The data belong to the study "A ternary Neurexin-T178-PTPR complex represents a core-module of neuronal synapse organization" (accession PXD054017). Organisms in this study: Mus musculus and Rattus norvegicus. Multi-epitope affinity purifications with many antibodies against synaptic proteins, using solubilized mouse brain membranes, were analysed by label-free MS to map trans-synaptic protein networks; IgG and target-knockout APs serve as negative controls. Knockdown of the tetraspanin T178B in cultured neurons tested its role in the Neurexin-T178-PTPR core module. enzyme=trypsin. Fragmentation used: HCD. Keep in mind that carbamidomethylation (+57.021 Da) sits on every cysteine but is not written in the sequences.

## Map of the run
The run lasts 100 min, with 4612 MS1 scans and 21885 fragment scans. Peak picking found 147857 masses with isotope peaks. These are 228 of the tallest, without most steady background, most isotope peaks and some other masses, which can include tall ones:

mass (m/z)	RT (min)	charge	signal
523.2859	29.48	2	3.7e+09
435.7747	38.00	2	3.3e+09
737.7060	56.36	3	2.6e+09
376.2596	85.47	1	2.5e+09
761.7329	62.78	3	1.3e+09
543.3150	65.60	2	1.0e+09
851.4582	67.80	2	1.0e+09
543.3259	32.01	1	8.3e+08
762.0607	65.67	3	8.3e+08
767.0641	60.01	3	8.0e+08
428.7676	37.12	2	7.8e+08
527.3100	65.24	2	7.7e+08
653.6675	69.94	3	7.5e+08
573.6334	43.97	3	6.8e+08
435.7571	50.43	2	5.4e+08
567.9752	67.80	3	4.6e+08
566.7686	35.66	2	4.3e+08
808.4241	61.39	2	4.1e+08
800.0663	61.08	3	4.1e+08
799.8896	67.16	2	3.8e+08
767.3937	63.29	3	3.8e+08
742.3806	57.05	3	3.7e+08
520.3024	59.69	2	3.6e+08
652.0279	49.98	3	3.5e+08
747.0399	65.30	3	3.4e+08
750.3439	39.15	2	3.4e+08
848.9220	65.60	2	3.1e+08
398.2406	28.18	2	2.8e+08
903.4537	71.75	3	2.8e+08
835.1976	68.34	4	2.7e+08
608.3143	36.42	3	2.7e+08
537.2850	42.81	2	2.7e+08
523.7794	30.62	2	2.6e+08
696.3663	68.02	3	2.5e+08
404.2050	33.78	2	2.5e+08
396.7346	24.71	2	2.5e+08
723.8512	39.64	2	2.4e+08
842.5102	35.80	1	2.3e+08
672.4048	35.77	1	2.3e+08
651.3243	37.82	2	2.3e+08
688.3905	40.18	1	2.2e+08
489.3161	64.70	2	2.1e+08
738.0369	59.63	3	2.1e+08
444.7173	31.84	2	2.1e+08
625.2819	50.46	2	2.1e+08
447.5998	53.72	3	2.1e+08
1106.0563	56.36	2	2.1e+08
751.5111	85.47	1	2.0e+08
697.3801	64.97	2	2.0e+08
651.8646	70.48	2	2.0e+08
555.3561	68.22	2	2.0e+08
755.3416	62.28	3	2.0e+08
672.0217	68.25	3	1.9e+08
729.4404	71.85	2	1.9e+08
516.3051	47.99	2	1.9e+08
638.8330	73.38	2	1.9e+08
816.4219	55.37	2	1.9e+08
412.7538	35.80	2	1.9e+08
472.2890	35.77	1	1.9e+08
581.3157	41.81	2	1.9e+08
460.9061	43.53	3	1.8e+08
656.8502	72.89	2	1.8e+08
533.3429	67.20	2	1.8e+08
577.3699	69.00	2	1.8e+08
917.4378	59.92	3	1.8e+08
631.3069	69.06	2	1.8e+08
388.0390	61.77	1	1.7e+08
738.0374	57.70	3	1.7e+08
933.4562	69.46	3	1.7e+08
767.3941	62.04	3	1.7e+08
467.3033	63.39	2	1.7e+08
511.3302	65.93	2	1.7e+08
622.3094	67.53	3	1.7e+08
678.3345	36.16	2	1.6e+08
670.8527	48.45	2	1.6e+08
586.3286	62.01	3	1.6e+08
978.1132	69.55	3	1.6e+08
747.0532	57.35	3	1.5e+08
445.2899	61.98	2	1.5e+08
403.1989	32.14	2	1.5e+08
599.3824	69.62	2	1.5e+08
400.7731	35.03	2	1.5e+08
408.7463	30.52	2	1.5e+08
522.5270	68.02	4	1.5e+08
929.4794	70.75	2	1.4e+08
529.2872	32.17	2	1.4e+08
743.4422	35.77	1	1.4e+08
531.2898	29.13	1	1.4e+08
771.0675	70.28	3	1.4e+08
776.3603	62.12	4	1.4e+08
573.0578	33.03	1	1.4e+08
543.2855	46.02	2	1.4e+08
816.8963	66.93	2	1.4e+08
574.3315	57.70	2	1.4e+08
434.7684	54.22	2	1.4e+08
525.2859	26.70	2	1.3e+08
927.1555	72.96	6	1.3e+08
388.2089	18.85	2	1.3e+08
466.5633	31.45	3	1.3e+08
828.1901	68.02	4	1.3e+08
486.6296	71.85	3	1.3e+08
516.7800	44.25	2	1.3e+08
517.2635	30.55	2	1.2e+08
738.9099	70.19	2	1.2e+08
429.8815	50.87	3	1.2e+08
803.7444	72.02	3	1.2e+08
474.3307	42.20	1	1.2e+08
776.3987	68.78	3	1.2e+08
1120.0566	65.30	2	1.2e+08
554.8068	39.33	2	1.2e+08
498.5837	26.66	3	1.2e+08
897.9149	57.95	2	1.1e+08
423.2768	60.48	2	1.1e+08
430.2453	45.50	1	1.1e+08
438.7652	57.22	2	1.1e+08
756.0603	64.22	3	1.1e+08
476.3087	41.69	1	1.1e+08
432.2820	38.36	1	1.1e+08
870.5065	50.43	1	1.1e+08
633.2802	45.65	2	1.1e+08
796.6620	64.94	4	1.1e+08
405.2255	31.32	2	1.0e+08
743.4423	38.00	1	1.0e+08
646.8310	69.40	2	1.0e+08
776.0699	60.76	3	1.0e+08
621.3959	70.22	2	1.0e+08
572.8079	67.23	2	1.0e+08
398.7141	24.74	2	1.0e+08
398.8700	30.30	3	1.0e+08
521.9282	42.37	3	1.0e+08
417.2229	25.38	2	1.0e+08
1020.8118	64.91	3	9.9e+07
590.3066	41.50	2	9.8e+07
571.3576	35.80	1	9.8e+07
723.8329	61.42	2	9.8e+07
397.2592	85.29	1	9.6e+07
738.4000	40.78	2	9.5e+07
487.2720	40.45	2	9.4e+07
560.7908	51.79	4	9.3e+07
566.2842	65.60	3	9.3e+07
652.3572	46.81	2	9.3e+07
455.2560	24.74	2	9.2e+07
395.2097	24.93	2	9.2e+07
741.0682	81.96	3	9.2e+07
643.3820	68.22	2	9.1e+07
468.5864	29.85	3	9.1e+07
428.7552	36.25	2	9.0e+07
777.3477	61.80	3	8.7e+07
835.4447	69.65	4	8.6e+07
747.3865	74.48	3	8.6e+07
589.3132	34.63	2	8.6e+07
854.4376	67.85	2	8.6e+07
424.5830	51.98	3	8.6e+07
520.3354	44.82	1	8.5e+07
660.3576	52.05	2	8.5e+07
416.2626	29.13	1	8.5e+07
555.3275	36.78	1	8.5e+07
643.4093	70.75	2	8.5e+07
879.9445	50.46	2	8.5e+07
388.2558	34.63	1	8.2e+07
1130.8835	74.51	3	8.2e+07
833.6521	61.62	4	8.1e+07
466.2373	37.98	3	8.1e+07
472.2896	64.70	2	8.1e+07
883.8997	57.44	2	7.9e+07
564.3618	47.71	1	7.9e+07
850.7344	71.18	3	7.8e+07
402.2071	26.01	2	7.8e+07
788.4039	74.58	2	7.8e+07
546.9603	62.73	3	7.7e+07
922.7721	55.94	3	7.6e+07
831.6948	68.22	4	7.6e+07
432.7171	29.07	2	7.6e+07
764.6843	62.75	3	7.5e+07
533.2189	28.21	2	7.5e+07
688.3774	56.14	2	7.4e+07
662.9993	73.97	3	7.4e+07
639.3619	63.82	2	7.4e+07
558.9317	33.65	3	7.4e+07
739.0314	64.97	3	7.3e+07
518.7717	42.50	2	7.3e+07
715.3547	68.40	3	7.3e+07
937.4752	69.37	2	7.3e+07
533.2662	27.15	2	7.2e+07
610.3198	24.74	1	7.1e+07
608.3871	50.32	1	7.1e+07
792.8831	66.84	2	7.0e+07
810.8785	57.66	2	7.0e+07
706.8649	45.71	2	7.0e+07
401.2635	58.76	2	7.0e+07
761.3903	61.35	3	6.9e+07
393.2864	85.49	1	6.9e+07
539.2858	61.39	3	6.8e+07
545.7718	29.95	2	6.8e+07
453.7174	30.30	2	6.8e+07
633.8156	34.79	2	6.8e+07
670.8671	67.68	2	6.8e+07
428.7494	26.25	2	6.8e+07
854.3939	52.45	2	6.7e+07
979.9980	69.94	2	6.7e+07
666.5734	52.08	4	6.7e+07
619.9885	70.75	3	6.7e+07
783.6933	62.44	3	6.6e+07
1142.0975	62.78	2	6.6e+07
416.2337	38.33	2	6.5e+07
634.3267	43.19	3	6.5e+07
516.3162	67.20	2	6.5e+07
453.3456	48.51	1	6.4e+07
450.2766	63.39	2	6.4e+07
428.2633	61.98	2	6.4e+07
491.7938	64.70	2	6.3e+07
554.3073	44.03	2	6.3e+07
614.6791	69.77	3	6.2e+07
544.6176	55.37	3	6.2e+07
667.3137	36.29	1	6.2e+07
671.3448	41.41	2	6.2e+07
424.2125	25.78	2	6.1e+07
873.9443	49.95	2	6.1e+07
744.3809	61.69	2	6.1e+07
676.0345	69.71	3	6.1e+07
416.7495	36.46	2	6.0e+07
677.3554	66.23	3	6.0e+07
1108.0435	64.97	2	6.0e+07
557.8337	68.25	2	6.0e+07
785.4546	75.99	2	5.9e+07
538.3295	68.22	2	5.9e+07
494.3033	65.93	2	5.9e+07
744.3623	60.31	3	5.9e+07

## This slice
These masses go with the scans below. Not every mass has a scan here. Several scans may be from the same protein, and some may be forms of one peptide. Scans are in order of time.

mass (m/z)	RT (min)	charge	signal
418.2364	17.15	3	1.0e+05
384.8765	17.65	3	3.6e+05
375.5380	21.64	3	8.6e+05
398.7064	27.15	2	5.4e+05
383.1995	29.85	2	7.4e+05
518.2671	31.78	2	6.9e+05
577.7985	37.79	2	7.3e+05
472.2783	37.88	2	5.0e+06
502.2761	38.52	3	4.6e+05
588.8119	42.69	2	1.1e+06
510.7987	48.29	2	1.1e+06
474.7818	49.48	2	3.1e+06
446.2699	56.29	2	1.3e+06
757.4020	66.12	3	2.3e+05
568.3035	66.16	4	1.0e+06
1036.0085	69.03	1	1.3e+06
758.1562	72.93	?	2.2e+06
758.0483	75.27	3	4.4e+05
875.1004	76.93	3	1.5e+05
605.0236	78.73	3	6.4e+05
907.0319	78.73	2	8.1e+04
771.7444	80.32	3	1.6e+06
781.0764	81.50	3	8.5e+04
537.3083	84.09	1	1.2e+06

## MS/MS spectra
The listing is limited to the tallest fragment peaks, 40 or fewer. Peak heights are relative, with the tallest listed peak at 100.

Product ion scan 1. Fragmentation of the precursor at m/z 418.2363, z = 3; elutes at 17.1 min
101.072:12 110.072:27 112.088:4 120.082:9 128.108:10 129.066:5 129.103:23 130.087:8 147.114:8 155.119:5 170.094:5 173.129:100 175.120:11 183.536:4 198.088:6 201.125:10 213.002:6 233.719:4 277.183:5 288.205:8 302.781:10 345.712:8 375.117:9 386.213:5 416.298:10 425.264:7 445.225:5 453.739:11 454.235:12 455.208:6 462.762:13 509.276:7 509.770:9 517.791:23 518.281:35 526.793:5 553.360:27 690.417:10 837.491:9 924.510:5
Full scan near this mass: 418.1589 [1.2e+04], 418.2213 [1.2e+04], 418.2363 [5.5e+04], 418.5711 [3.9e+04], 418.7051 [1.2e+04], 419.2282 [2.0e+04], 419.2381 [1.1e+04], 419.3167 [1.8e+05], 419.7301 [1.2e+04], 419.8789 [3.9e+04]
Explained peaks:
101.072  immonium Q
110.072  immonium H
112.088  immonium R-NH3
120.082  immonium F
129.103  y1-H2O+
130.087  y1-NH3+
147.114  y1+
173.129  a2+
201.125  b2+
277.183  y4++
345.712  y5++
416.298  y3+
462.762  y7++
517.791  y8-H2O++
518.281  y8-NH3++
526.793  y8++
553.360  y4+
690.417  y5+
837.491  y6+
924.510  y7+
Top candidate: TVQSFHHLRK, 0.99
From: Sterol-4-alpha-carboxylate 3-dehydrogenase, decarboxylating (Nsdhl, Q5PPL3, Rattus norvegicus)

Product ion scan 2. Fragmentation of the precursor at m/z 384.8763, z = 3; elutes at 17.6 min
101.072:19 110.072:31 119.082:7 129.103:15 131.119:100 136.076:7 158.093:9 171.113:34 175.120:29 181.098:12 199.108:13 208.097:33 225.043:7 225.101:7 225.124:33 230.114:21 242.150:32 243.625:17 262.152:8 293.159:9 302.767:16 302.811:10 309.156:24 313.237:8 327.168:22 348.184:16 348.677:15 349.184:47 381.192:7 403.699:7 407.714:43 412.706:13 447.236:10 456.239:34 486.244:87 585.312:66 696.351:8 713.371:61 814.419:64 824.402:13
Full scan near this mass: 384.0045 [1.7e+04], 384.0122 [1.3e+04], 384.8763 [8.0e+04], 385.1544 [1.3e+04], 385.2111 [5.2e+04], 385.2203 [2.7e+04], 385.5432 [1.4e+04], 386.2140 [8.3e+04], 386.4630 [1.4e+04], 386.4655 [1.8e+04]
Explained peaks:
101.072  immonium Q
110.072  immonium H
158.093  y1-NH3+
171.113  PT-CO internal
175.120  y1+
181.098  PT-H2O internal
199.108  PT internal
225.101  HS internal
225.124  b2-NH3+
230.114  TQ internal
242.150  b2+
243.625  y4++
262.152  y2+
293.159  y5++
309.156  QPT-H2O internal
327.168  QPT internal
348.184  y6-H2O++
348.677  y6-NH3++
349.184  y3+
407.714  y7++
447.236  y8-H2O++
456.239  y8++
486.244  y4+
585.312  y5+
696.351  y6-NH3+
713.371  y6+
814.419  y7+
Top candidate: LQPTQVHSSR, 0.99
From: Protein sprouty homolog 2 (Spry2, Q5HZA2, Rattus norvegicus)

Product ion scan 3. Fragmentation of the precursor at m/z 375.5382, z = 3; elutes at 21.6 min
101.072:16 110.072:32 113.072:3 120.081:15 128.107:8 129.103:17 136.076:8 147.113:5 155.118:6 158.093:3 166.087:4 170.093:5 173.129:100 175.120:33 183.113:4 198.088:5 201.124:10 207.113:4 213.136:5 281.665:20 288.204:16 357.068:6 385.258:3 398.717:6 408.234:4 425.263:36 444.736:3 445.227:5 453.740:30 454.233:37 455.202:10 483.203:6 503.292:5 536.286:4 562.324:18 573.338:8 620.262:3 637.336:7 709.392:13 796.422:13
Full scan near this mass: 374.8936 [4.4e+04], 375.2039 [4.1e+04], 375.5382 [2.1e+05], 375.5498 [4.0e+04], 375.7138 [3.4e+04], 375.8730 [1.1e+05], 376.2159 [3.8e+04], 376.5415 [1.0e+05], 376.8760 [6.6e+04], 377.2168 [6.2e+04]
Compared with scan 1, this peptide measures about 128.09 Da lighter. Shared peaks include that scan's b2+. Moved by the same mass, divided by the ion's charge: that scan's y3+ to 288.204 (y2+ here), y4+ to 425.263 (y3+ here), y4++ to 213.136 (y3++ here), y5+ to 562.324 (y4+ here), y5++ to 281.665 (y4++ here).
Explained peaks:
101.072  immonium Q
110.072  immonium H
120.081  immonium F
158.093  y1-NH3+
173.129  a2+
175.120  y1+
183.113  b2-H2O+
201.124  b2+
213.136  y3++
281.665  y4++
288.204  y2+
398.717  y6++
408.234  y3-NH3+
425.263  y3+
453.740  y7-H2O++
454.233  y7-NH3++
562.324  y4+
709.392  y5+
796.422  y6+
Top candidate: TVQSFHHLR, 0.99
From: Sterol-4-alpha-carboxylate 3-dehydrogenase, decarboxylating (Nsdhl, Q5PPL3, Rattus norvegicus)

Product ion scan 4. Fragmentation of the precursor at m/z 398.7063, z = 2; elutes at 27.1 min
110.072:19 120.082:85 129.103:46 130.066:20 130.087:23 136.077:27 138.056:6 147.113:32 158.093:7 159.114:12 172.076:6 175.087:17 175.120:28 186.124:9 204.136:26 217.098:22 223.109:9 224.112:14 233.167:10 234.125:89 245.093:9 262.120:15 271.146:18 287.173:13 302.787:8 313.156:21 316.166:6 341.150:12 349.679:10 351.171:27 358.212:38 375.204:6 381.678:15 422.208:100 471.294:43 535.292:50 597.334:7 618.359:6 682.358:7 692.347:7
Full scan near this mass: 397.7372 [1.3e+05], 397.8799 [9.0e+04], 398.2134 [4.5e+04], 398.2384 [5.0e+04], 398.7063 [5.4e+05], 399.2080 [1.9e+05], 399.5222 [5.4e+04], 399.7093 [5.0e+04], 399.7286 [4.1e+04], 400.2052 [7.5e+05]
Explained peaks:
120.082  immonium F
129.103  y1-H2O+
130.087  y1-NH3+
147.113  y1+
186.124  y2-H2O+
204.136  y2+
234.125  a2+
245.093  b2-NH3+
262.120  b2+
287.173  y3-CH4SO+
351.171  y3+
358.212  y4-CH4SO+
375.204  b3+
422.208  y4+
471.294  y5-CH4SO+
535.292  y5+
618.359  y6-CH4SO+
682.358  y6+
Top candidate: NFIAM(ox)GK, 0.99
From: BAR/IMD domain-containing adapter protein 2 (Baiap2, Q6GMN2, Rattus norvegicus)

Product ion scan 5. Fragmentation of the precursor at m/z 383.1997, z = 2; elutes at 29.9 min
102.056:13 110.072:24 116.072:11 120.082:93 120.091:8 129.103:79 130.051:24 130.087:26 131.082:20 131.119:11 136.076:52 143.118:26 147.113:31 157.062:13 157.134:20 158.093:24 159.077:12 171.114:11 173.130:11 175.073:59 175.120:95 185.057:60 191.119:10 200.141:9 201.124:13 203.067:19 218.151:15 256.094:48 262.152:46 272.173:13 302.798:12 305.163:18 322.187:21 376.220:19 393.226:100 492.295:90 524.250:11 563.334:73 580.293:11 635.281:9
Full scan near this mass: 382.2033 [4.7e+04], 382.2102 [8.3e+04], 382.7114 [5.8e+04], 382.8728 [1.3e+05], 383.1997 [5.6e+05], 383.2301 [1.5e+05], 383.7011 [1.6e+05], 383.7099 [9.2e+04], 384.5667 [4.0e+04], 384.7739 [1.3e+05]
Explained peaks:
120.082  immonium F
131.082  SA-CO internal
143.118  AV-CO internal
158.093  y1-NH3+
159.077  SA internal
171.114  AV internal
175.073  a2+
175.120  y1+
185.057  b2-H2O+
203.067  b2+
256.094  b3-H2O+
305.163  y2-NH3+
322.187  y2+
393.226  y3+
492.295  y4+
563.334  y5+
Top candidate: DSAVAFR, 0.99
From: XK-related protein 7 (Xkr7, Q5GH64, Mus musculus)

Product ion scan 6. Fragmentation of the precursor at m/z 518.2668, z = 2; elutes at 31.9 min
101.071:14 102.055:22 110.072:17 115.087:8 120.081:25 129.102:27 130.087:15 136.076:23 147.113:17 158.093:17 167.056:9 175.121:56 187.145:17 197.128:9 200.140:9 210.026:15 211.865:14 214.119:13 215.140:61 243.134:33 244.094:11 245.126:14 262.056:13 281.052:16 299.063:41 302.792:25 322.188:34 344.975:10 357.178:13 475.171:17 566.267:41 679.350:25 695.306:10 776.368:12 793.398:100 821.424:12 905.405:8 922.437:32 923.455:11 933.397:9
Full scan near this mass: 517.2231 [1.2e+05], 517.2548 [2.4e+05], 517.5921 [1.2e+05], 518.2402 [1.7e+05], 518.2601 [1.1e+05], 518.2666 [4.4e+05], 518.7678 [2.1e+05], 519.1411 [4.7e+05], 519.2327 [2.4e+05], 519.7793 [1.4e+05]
Explained peaks:
102.055  immonium E
136.076  immonium Y
158.093  y1-NH3+
175.121  y1+
215.140  a2+
243.134  b2+
244.094  EN internal
357.178  b3+
566.267  y4+
679.350  y5+
776.368  y6-NH3+
793.398  y6+
905.405  y7-NH3+
922.437  y7+
Top candidate: LENINNYR, 0.99
From: Adhesion G protein-coupled receptor L2 (Adgrl2, O88923, Rattus norvegicus)

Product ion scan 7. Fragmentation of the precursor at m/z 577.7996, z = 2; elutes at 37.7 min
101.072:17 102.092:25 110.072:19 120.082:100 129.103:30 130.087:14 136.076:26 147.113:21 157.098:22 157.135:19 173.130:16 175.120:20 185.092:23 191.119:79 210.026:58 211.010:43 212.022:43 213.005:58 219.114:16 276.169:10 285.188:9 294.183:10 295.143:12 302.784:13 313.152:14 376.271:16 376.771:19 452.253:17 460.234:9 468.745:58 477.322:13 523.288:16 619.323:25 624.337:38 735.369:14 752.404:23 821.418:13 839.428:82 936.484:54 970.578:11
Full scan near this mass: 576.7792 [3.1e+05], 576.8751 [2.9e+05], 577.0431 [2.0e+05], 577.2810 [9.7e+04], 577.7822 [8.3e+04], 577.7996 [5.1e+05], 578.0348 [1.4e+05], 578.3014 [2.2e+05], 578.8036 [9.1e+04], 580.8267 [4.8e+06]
Explained peaks:
101.072  immonium Q
120.082  immonium F
129.103  y1-H2O+
130.087  y1-NH3+
147.113  y1+
157.098  PS-CO internal
185.092  PS internal
191.119  a2+
219.114  b2+
294.183  y2+
295.143  PSQ-H2O internal
313.152  PSQ internal
452.253  y4+
460.234  y9-NH3++
468.745  y9++
523.288  y5+
624.337  y6+
735.369  y7-NH3+
752.404  y7+
821.418  y8-H2O+
839.428  y8+
936.484  y9+
Top candidate: AFPSQTAGTFK, 0.99
From: BAR/IMD domain-containing adapter protein 2 (Baiap2, Q6GMN2, Rattus norvegicus)

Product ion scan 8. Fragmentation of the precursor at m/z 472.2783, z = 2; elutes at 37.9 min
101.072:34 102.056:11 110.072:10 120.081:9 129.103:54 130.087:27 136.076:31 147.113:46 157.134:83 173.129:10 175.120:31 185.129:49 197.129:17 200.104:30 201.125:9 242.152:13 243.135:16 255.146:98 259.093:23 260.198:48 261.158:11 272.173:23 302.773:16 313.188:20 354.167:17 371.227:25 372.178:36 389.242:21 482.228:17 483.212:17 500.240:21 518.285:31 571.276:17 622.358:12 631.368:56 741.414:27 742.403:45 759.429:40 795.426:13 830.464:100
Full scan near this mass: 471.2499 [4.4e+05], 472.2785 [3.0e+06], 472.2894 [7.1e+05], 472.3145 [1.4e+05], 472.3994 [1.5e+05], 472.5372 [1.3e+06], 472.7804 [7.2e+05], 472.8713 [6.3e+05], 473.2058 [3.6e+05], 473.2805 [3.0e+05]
Explained peaks:
101.072  immonium Q
102.056  immonium E
129.103  y1-H2O+
130.087  y1-NH3+
147.113  y1+
157.134  a2+
185.129  b2+
200.104  AQ internal
242.152  QL internal
243.135  LE internal
259.093  EE internal
260.198  y2+
313.188  b3+
354.167  LEE-H2O internal
371.227  y3-H2O+
372.178  LEE internal
389.242  y3+
500.240  QLEE internal
518.285  y4+
631.368  y5+
741.414  y6-H2O+
742.403  y6-NH3+
759.429  y6+
830.464  y7+
Top candidate: IAQLEEIK, 0.99
From: ATP synthase peripheral stalk subunit b, mitochondrial (Atp5pb, P19511, Rattus norvegicus)

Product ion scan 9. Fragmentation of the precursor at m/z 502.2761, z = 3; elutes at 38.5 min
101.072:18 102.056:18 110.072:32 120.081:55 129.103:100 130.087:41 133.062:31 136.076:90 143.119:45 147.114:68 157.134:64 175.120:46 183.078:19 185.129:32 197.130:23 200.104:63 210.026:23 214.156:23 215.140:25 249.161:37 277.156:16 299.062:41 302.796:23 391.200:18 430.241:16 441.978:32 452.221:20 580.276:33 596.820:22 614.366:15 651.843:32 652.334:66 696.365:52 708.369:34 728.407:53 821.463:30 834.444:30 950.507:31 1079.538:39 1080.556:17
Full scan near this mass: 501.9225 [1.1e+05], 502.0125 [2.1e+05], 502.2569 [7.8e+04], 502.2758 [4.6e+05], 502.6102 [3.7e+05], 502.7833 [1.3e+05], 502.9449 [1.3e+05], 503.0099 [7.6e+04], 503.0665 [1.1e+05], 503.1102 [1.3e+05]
Relative to scan 8, this peptide measures about 561.26 Da heavier. The peaks in common include that scan's b2+ and y1+. Moved by the same mass: that scan's y2+ to 821.463 (y7+ here), y3+ to 950.507 (y8+ here), y4+ to 1079.538 (y9+ here).
Explained peaks:
101.072  immonium Q
102.056  immonium E
129.103  y1-H2O+
130.087  y1-NH3+
147.114  y1+
157.134  a2+
185.129  b2+
452.221  y4+
580.276  y5+
596.820  y10++
651.843  y11-H2O++
652.334  y11-NH3++
696.365  y12++
708.369  y6+
821.463  y7+
950.507  y8+
1079.538  y9+
Top candidate: IAQLEEIKQSSMK, 0.99
From: ATP synthase peripheral stalk subunit b, mitochondrial (Atp5pb, P19511, Rattus norvegicus)

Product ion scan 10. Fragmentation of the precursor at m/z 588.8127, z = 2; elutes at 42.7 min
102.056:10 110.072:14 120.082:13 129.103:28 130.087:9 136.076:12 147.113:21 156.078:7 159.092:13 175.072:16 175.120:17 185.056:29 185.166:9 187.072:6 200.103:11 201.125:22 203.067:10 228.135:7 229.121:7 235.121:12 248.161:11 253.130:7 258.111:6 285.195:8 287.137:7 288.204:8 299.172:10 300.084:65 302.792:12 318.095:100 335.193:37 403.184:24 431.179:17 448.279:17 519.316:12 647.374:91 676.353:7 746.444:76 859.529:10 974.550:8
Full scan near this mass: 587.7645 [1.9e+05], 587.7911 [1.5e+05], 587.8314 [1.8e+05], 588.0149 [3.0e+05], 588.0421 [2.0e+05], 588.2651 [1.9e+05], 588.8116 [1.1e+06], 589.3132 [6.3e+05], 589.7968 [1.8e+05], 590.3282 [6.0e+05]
Explained peaks:
129.103  y1-H2O+
130.087  y1-NH3+
147.113  y1+
175.072  a2+
185.056  b2-H2O+
200.103  GAA internal
201.125  IS internal
203.067  b2+
228.135  VGA internal
229.121  DI internal
248.161  y2+
299.172  VGAA internal
300.084  b3-H2O+
318.095  b3+
335.193  y3+
403.184  a4+
431.179  b4+
448.279  y4+
519.316  y5+
647.374  y7+
746.444  y8+
859.529  y9+
974.550  y10+
Top candidate: DSDIVGAAISTK, 0.99
From: XK-related protein 7 (Xkr7, Q5GH64, Mus musculus)

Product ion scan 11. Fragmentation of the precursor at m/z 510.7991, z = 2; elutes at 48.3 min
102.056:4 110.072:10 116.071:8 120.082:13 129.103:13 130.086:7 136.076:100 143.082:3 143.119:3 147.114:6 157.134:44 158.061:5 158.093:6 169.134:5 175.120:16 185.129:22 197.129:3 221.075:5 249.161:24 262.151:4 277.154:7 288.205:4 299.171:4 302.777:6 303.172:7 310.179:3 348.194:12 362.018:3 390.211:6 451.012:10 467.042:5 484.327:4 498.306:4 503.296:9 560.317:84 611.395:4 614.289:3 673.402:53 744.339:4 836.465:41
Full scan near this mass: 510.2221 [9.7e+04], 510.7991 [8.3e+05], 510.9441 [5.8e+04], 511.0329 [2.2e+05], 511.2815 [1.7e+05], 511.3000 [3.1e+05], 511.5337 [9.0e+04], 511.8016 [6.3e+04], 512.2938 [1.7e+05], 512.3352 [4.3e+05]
Explained peaks:
136.076  immonium Y
157.134  a2+
158.093  y1-NH3+
175.120  y1+
185.129  b2+
249.161  LY-CO internal
262.151  y2+
277.154  LY internal
299.171  GLQ internal
348.194  b3+
390.211  y3+
503.296  y4+
560.317  y5+
673.402  y6+
836.465  y7+
Top candidate: ALYLGLQSR, 0.99
From: XK-related protein 7 (Xkr7, Q5GH64, Mus musculus)

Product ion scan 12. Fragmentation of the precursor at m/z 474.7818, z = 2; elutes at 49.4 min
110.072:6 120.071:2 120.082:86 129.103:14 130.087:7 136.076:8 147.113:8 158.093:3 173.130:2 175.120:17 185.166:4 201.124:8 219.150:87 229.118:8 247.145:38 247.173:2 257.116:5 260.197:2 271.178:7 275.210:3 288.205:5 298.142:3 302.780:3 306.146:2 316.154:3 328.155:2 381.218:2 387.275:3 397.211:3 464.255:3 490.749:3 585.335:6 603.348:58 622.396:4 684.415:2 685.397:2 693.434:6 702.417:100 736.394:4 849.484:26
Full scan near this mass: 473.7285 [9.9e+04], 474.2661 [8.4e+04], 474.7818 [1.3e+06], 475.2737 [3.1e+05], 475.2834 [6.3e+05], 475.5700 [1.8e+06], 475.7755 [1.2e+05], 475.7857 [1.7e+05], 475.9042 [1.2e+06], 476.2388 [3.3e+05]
Explained peaks:
120.082  immonium F
158.093  y1-NH3+
175.120  y1+
201.124  VE-CO internal
219.150  a2+
229.118  VE internal
247.145  b2+
271.178  y2-NH3+
288.205  y2+
298.142  VES-H2O internal
316.154  VES internal
387.275  y3+
585.335  y5-H2O+
603.348  y5+
684.415  y6-H2O+
685.397  y6-NH3+
702.417  y6+
849.484  y7+
Top candidate: VFVESVLR, 0.99
From: V-type proton ATPase subunit C 1 (Atp6v1c1, Q9Z1G3, Mus musculus) (or a close relative)

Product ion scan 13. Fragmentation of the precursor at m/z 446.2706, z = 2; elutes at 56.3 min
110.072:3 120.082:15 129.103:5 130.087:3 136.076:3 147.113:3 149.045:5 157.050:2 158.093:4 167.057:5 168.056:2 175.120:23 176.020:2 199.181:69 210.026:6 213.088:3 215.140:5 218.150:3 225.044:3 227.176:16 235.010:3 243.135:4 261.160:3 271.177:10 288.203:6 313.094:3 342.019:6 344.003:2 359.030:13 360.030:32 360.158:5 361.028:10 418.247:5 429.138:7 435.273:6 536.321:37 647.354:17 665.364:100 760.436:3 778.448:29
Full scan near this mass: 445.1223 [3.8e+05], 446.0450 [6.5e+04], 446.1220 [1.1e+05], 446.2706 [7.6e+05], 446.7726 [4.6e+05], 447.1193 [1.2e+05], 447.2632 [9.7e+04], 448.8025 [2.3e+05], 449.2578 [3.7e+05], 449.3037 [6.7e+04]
Explained peaks:
120.082  immonium F
158.093  y1-NH3+
175.120  y1+
199.181  a2+
215.140  LE-CO internal
227.176  b2+
243.135  LE internal
261.160  FL internal
271.177  y2-NH3+
288.203  y2+
418.247  y3-NH3+
435.273  y3+
536.321  y4+
647.354  y5-H2O+
665.364  y5+
760.436  y6-H2O+
778.448  y6+
Top candidate: LLETFLR, 0.98
From: XK-related protein 7 (Xkr7, Q5GH64, Mus musculus)

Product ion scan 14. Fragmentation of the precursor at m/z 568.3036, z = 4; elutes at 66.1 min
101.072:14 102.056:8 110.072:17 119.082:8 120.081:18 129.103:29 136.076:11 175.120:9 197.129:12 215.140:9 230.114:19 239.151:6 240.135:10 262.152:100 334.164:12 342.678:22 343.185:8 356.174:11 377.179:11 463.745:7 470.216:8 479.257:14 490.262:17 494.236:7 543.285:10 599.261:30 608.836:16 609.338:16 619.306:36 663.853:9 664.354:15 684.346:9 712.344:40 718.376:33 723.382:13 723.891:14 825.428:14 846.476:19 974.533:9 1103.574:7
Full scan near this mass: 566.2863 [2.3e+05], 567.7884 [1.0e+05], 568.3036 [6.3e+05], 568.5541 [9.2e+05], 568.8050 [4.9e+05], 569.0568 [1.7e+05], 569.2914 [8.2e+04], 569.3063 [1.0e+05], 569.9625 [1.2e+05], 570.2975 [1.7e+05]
Explained peaks:
101.072  immonium Q
102.056  immonium E
110.072  immonium H
120.081  immonium F
175.120  y1+
197.129  LT-H2O internal
215.140  LT internal
230.114  TQ internal
262.152  y2+
356.174  b3+
377.179  y3+
463.745  b8++
470.216  b4+
479.257  y8-NH3++
490.262  y4+
494.236  HNEL internal
543.285  y9-H2O++
599.261  b5+
608.836  y10++
609.338  y10++ iso1
619.306  y5+
663.853  y11-H2O++
664.354  y11-NH3++
684.346  a6+
712.344  b6+
718.376  y6+
723.382  y12++
825.428  b7+
846.476  y7+
974.533  y8+
1103.574  y9+
Top candidate: AFHNELLTQLEQKVELDSR, 0.99
From: BAR/IMD domain-containing adapter protein 2 (Baiap2, Q6GMN2, Rattus norvegicus)

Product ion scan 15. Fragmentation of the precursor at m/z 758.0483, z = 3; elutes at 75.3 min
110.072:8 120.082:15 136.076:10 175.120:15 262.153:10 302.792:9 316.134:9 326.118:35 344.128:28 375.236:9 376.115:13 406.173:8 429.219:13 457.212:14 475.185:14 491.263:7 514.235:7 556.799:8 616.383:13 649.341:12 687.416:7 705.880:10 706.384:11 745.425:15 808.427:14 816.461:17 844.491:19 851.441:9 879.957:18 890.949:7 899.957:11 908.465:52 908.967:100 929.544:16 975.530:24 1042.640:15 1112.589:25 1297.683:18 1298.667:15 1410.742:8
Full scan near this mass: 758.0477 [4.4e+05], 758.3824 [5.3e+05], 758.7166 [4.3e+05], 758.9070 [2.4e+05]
Explained peaks: no ion series assigned
Top candidate: none found

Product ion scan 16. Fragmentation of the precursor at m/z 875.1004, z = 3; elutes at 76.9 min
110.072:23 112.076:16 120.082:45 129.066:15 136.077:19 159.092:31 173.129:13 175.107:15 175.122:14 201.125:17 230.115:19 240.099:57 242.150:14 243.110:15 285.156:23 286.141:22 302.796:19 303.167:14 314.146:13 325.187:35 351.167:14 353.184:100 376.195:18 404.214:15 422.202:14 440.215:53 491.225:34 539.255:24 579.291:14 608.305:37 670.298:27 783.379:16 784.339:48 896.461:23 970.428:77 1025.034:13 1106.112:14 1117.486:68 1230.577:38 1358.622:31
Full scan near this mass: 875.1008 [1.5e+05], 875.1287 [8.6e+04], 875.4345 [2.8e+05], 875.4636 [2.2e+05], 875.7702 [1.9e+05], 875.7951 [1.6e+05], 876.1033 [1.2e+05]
Explained peaks:
120.082  immonium F
136.077  immonium Y
159.092  immonium W
173.129  IS-CO internal
175.122  y1+
201.125  IS internal
240.099  b2+
242.150  QI internal
243.110  NQ internal
314.146  NQA internal
325.187  a3+
353.184  b3+
376.195  y3+
422.202  b4-H2O+
440.215  b4+
539.255  y4+
608.305  b6-H2O+
670.298  y5+
784.339  y6+
970.428  y7+
1117.486  y8+
1230.577  y9+
1358.622  y10+
Top candidate: (pyro)-QQISSVVNQANLQLFWNMYNSR, 0.99
From: Protein NDRG4 (Ndrg4, Q9Z2L9, Rattus norvegicus)

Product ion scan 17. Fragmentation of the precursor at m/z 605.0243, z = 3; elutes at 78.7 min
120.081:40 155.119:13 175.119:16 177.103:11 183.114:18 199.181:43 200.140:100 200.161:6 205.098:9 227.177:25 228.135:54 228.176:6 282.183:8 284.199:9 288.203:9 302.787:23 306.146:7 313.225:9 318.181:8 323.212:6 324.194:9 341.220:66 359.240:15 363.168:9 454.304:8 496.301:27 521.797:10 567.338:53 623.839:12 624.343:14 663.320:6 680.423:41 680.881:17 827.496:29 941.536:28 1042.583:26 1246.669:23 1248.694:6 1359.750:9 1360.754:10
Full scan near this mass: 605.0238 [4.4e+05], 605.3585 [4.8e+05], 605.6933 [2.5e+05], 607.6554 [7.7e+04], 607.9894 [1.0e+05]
Explained peaks:
120.081  immonium F
175.119  y1+
177.103  GF-CO internal
199.181  LL-CO internal
200.140  a2+
205.098  GF internal
227.177  LL internal
228.135  b2+
284.199  ILG internal
288.203  y2+
306.146  GFT internal
313.225  a3+
318.181  LGF internal
323.212  b3-H2O+
324.194  b3-NH3+
341.220  b3+
359.240  y3+
363.168  FTN internal
454.304  b4+
496.301  y4+
521.797  y9++
567.338  y5+
623.839  y11++
624.343  y11++ iso1
680.423  y6+
827.496  y7+
941.536  y8+
1042.583  y9+
1246.669  y11+
1359.750  y12+
1360.754  y12+ iso1
Top candidate: NLLILGFTNFIAHAIR, 0.99
From: Solute carrier family 22 member 17 (Slc22a17, Q9D9E0, Mus musculus)

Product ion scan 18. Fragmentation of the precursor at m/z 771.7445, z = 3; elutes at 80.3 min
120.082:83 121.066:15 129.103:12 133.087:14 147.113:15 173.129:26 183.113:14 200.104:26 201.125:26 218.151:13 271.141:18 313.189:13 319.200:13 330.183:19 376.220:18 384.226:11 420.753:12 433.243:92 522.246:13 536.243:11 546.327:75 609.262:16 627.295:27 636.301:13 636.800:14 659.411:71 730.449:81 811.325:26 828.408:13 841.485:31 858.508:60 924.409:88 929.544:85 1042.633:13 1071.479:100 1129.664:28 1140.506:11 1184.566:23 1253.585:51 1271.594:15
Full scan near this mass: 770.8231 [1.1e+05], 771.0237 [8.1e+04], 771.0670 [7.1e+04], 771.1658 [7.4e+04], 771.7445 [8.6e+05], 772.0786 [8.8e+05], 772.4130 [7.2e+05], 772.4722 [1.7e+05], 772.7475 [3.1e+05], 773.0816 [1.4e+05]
Explained peaks:
120.082  immonium F
129.103  y1-H2O+
147.113  y1+
200.104  AQ internal
201.125  y2-NH3+
218.151  y2+
271.141  AQA internal
313.189  IAQ internal
319.200  y3+
376.220  y4+
384.226  IAQA internal
420.753  y9-H2O++
433.243  y5+
536.243  b10++
546.327  y6+
609.262  b6+
627.295  b12-H2O++
636.301  b12++
636.800  b12++ iso1
659.411  y7+
730.449  y8+
811.325  b8+
841.485  y9-NH3+
858.508  y9+
924.409  b9+
929.544  y10+
1042.633  y11+
1071.479  b10+
1129.664  y12+
1184.566  b11+
1253.585  b12-H2O+
1271.594  b12+
Top candidate: DGADIHSDLFISIAQAILGGTAK, 0.99
From: DnaJ homolog subfamily A member 3, mitochondrial (Dnaja3, Q99M87, Mus musculus)

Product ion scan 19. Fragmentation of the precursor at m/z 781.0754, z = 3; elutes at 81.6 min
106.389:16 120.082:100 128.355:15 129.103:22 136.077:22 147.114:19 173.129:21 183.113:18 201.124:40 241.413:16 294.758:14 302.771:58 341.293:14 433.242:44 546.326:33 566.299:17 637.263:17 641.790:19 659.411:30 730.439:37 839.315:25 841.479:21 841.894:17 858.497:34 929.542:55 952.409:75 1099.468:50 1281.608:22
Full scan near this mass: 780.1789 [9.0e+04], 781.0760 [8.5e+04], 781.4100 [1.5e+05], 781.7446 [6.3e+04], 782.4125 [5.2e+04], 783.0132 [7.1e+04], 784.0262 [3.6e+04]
Compared with scan 18, this peptide measures about 27.99 Da heavier. Recurring here: scan 18's y1+, y5+, y6+, y7+, y8+, y9+ and y10+. Moved by the same mass: scan 18's b6+ to 637.263, b8+ to 839.315, b9+ to 952.409, b10+ to 1099.468.
Explained peaks:
120.082  immonium F
129.103  y1-H2O+
147.114  y1+
201.124  y2-NH3+
433.242  y5+
546.326  y6+
637.263  b6+
659.411  y7+
730.439  y8+
839.315  b8+
841.479  y9-NH3+
841.894  b16++
858.497  y9+
929.542  y10+
952.409  b9+
1099.468  b10+
Top candidate: (fo)-DGADIHSDLFISIAQAILGGTAK, 0.55
From: DnaJ homolog subfamily A member 3, mitochondrial (Dnaja3, Q99M87, Mus musculus), if the peptide is right

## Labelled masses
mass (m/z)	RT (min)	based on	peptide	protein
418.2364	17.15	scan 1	TVQSFHHLRK	Nsdhl
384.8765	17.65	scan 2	LQPTQVHSSR	Spry2
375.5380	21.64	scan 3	TVQSFHHLR	Nsdhl
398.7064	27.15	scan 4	NFIAM(ox)GK	Baiap2
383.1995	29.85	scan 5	DSAVAFR	Xkr7
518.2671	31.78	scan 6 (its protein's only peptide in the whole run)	LENINNYR	Adgrl2 (rests on one peptide)
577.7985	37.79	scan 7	AFPSQTAGTFK	Baiap2
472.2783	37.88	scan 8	IAQLEEIK	Atp5pb
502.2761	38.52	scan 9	IAQLEEIKQSSMK	Atp5pb
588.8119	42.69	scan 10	DSDIVGAAISTK	Xkr7
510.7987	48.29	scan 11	ALYLGLQSR	Xkr7
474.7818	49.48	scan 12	VFVESVLR	Atp6v1c1 (or a close relative)
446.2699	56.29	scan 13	LLETFLR	Xkr7
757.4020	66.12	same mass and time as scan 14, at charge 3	AFHNELLTQLEQKVELDSR	Baiap2
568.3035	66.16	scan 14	AFHNELLTQLEQKVELDSR	Baiap2
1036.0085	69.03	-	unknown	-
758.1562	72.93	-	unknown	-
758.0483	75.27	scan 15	unknown	-
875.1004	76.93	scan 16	(pyro)-QQISSVVNQANLQLFWNMYNSR	Ndrg4
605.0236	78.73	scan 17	NLLILGFTNFIAHAIR	Slc22a17
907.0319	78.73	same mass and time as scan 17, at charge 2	NLLILGFTNFIAHAIR	Slc22a17
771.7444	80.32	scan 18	DGADIHSDLFISIAQAILGGTAK	Dnaja3
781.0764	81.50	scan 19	(fo)-DGADIHSDLFISIAQAILGGTAK (uncertain)	Dnaja3, if the peptide is right
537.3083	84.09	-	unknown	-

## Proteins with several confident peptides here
- Scans 1 and 3: 2 peptides of Sterol-4-alpha-carboxylate 3-dehydrogenase, decarboxylating (Nsdhl, Q5PPL3, Rattus norvegicus). These scans cover residues 351-360 of its 362 residues.
- Scans 4, 7 and 14: 3 peptides of BAR/IMD domain-containing adapter protein 2 (Baiap2, Q6GMN2, Rattus norvegicus). These scans cover residues 30-36, 96-114 and 478-488 of its 535 residues.
- Scans 5, 10, 11 and 13: 4 peptides of XK-related protein 7 (Xkr7, Q5GH64, Mus musculus). These scans cover residues 131-149, 199-207 and 233-239 of its 580 residues.
- Scans 8 and 9: 2 peptides of ATP synthase peripheral stalk subunit b, mitochondrial (Atp5pb, P19511, Rattus norvegicus). These scans cover residues 132-144 of its 256 residues.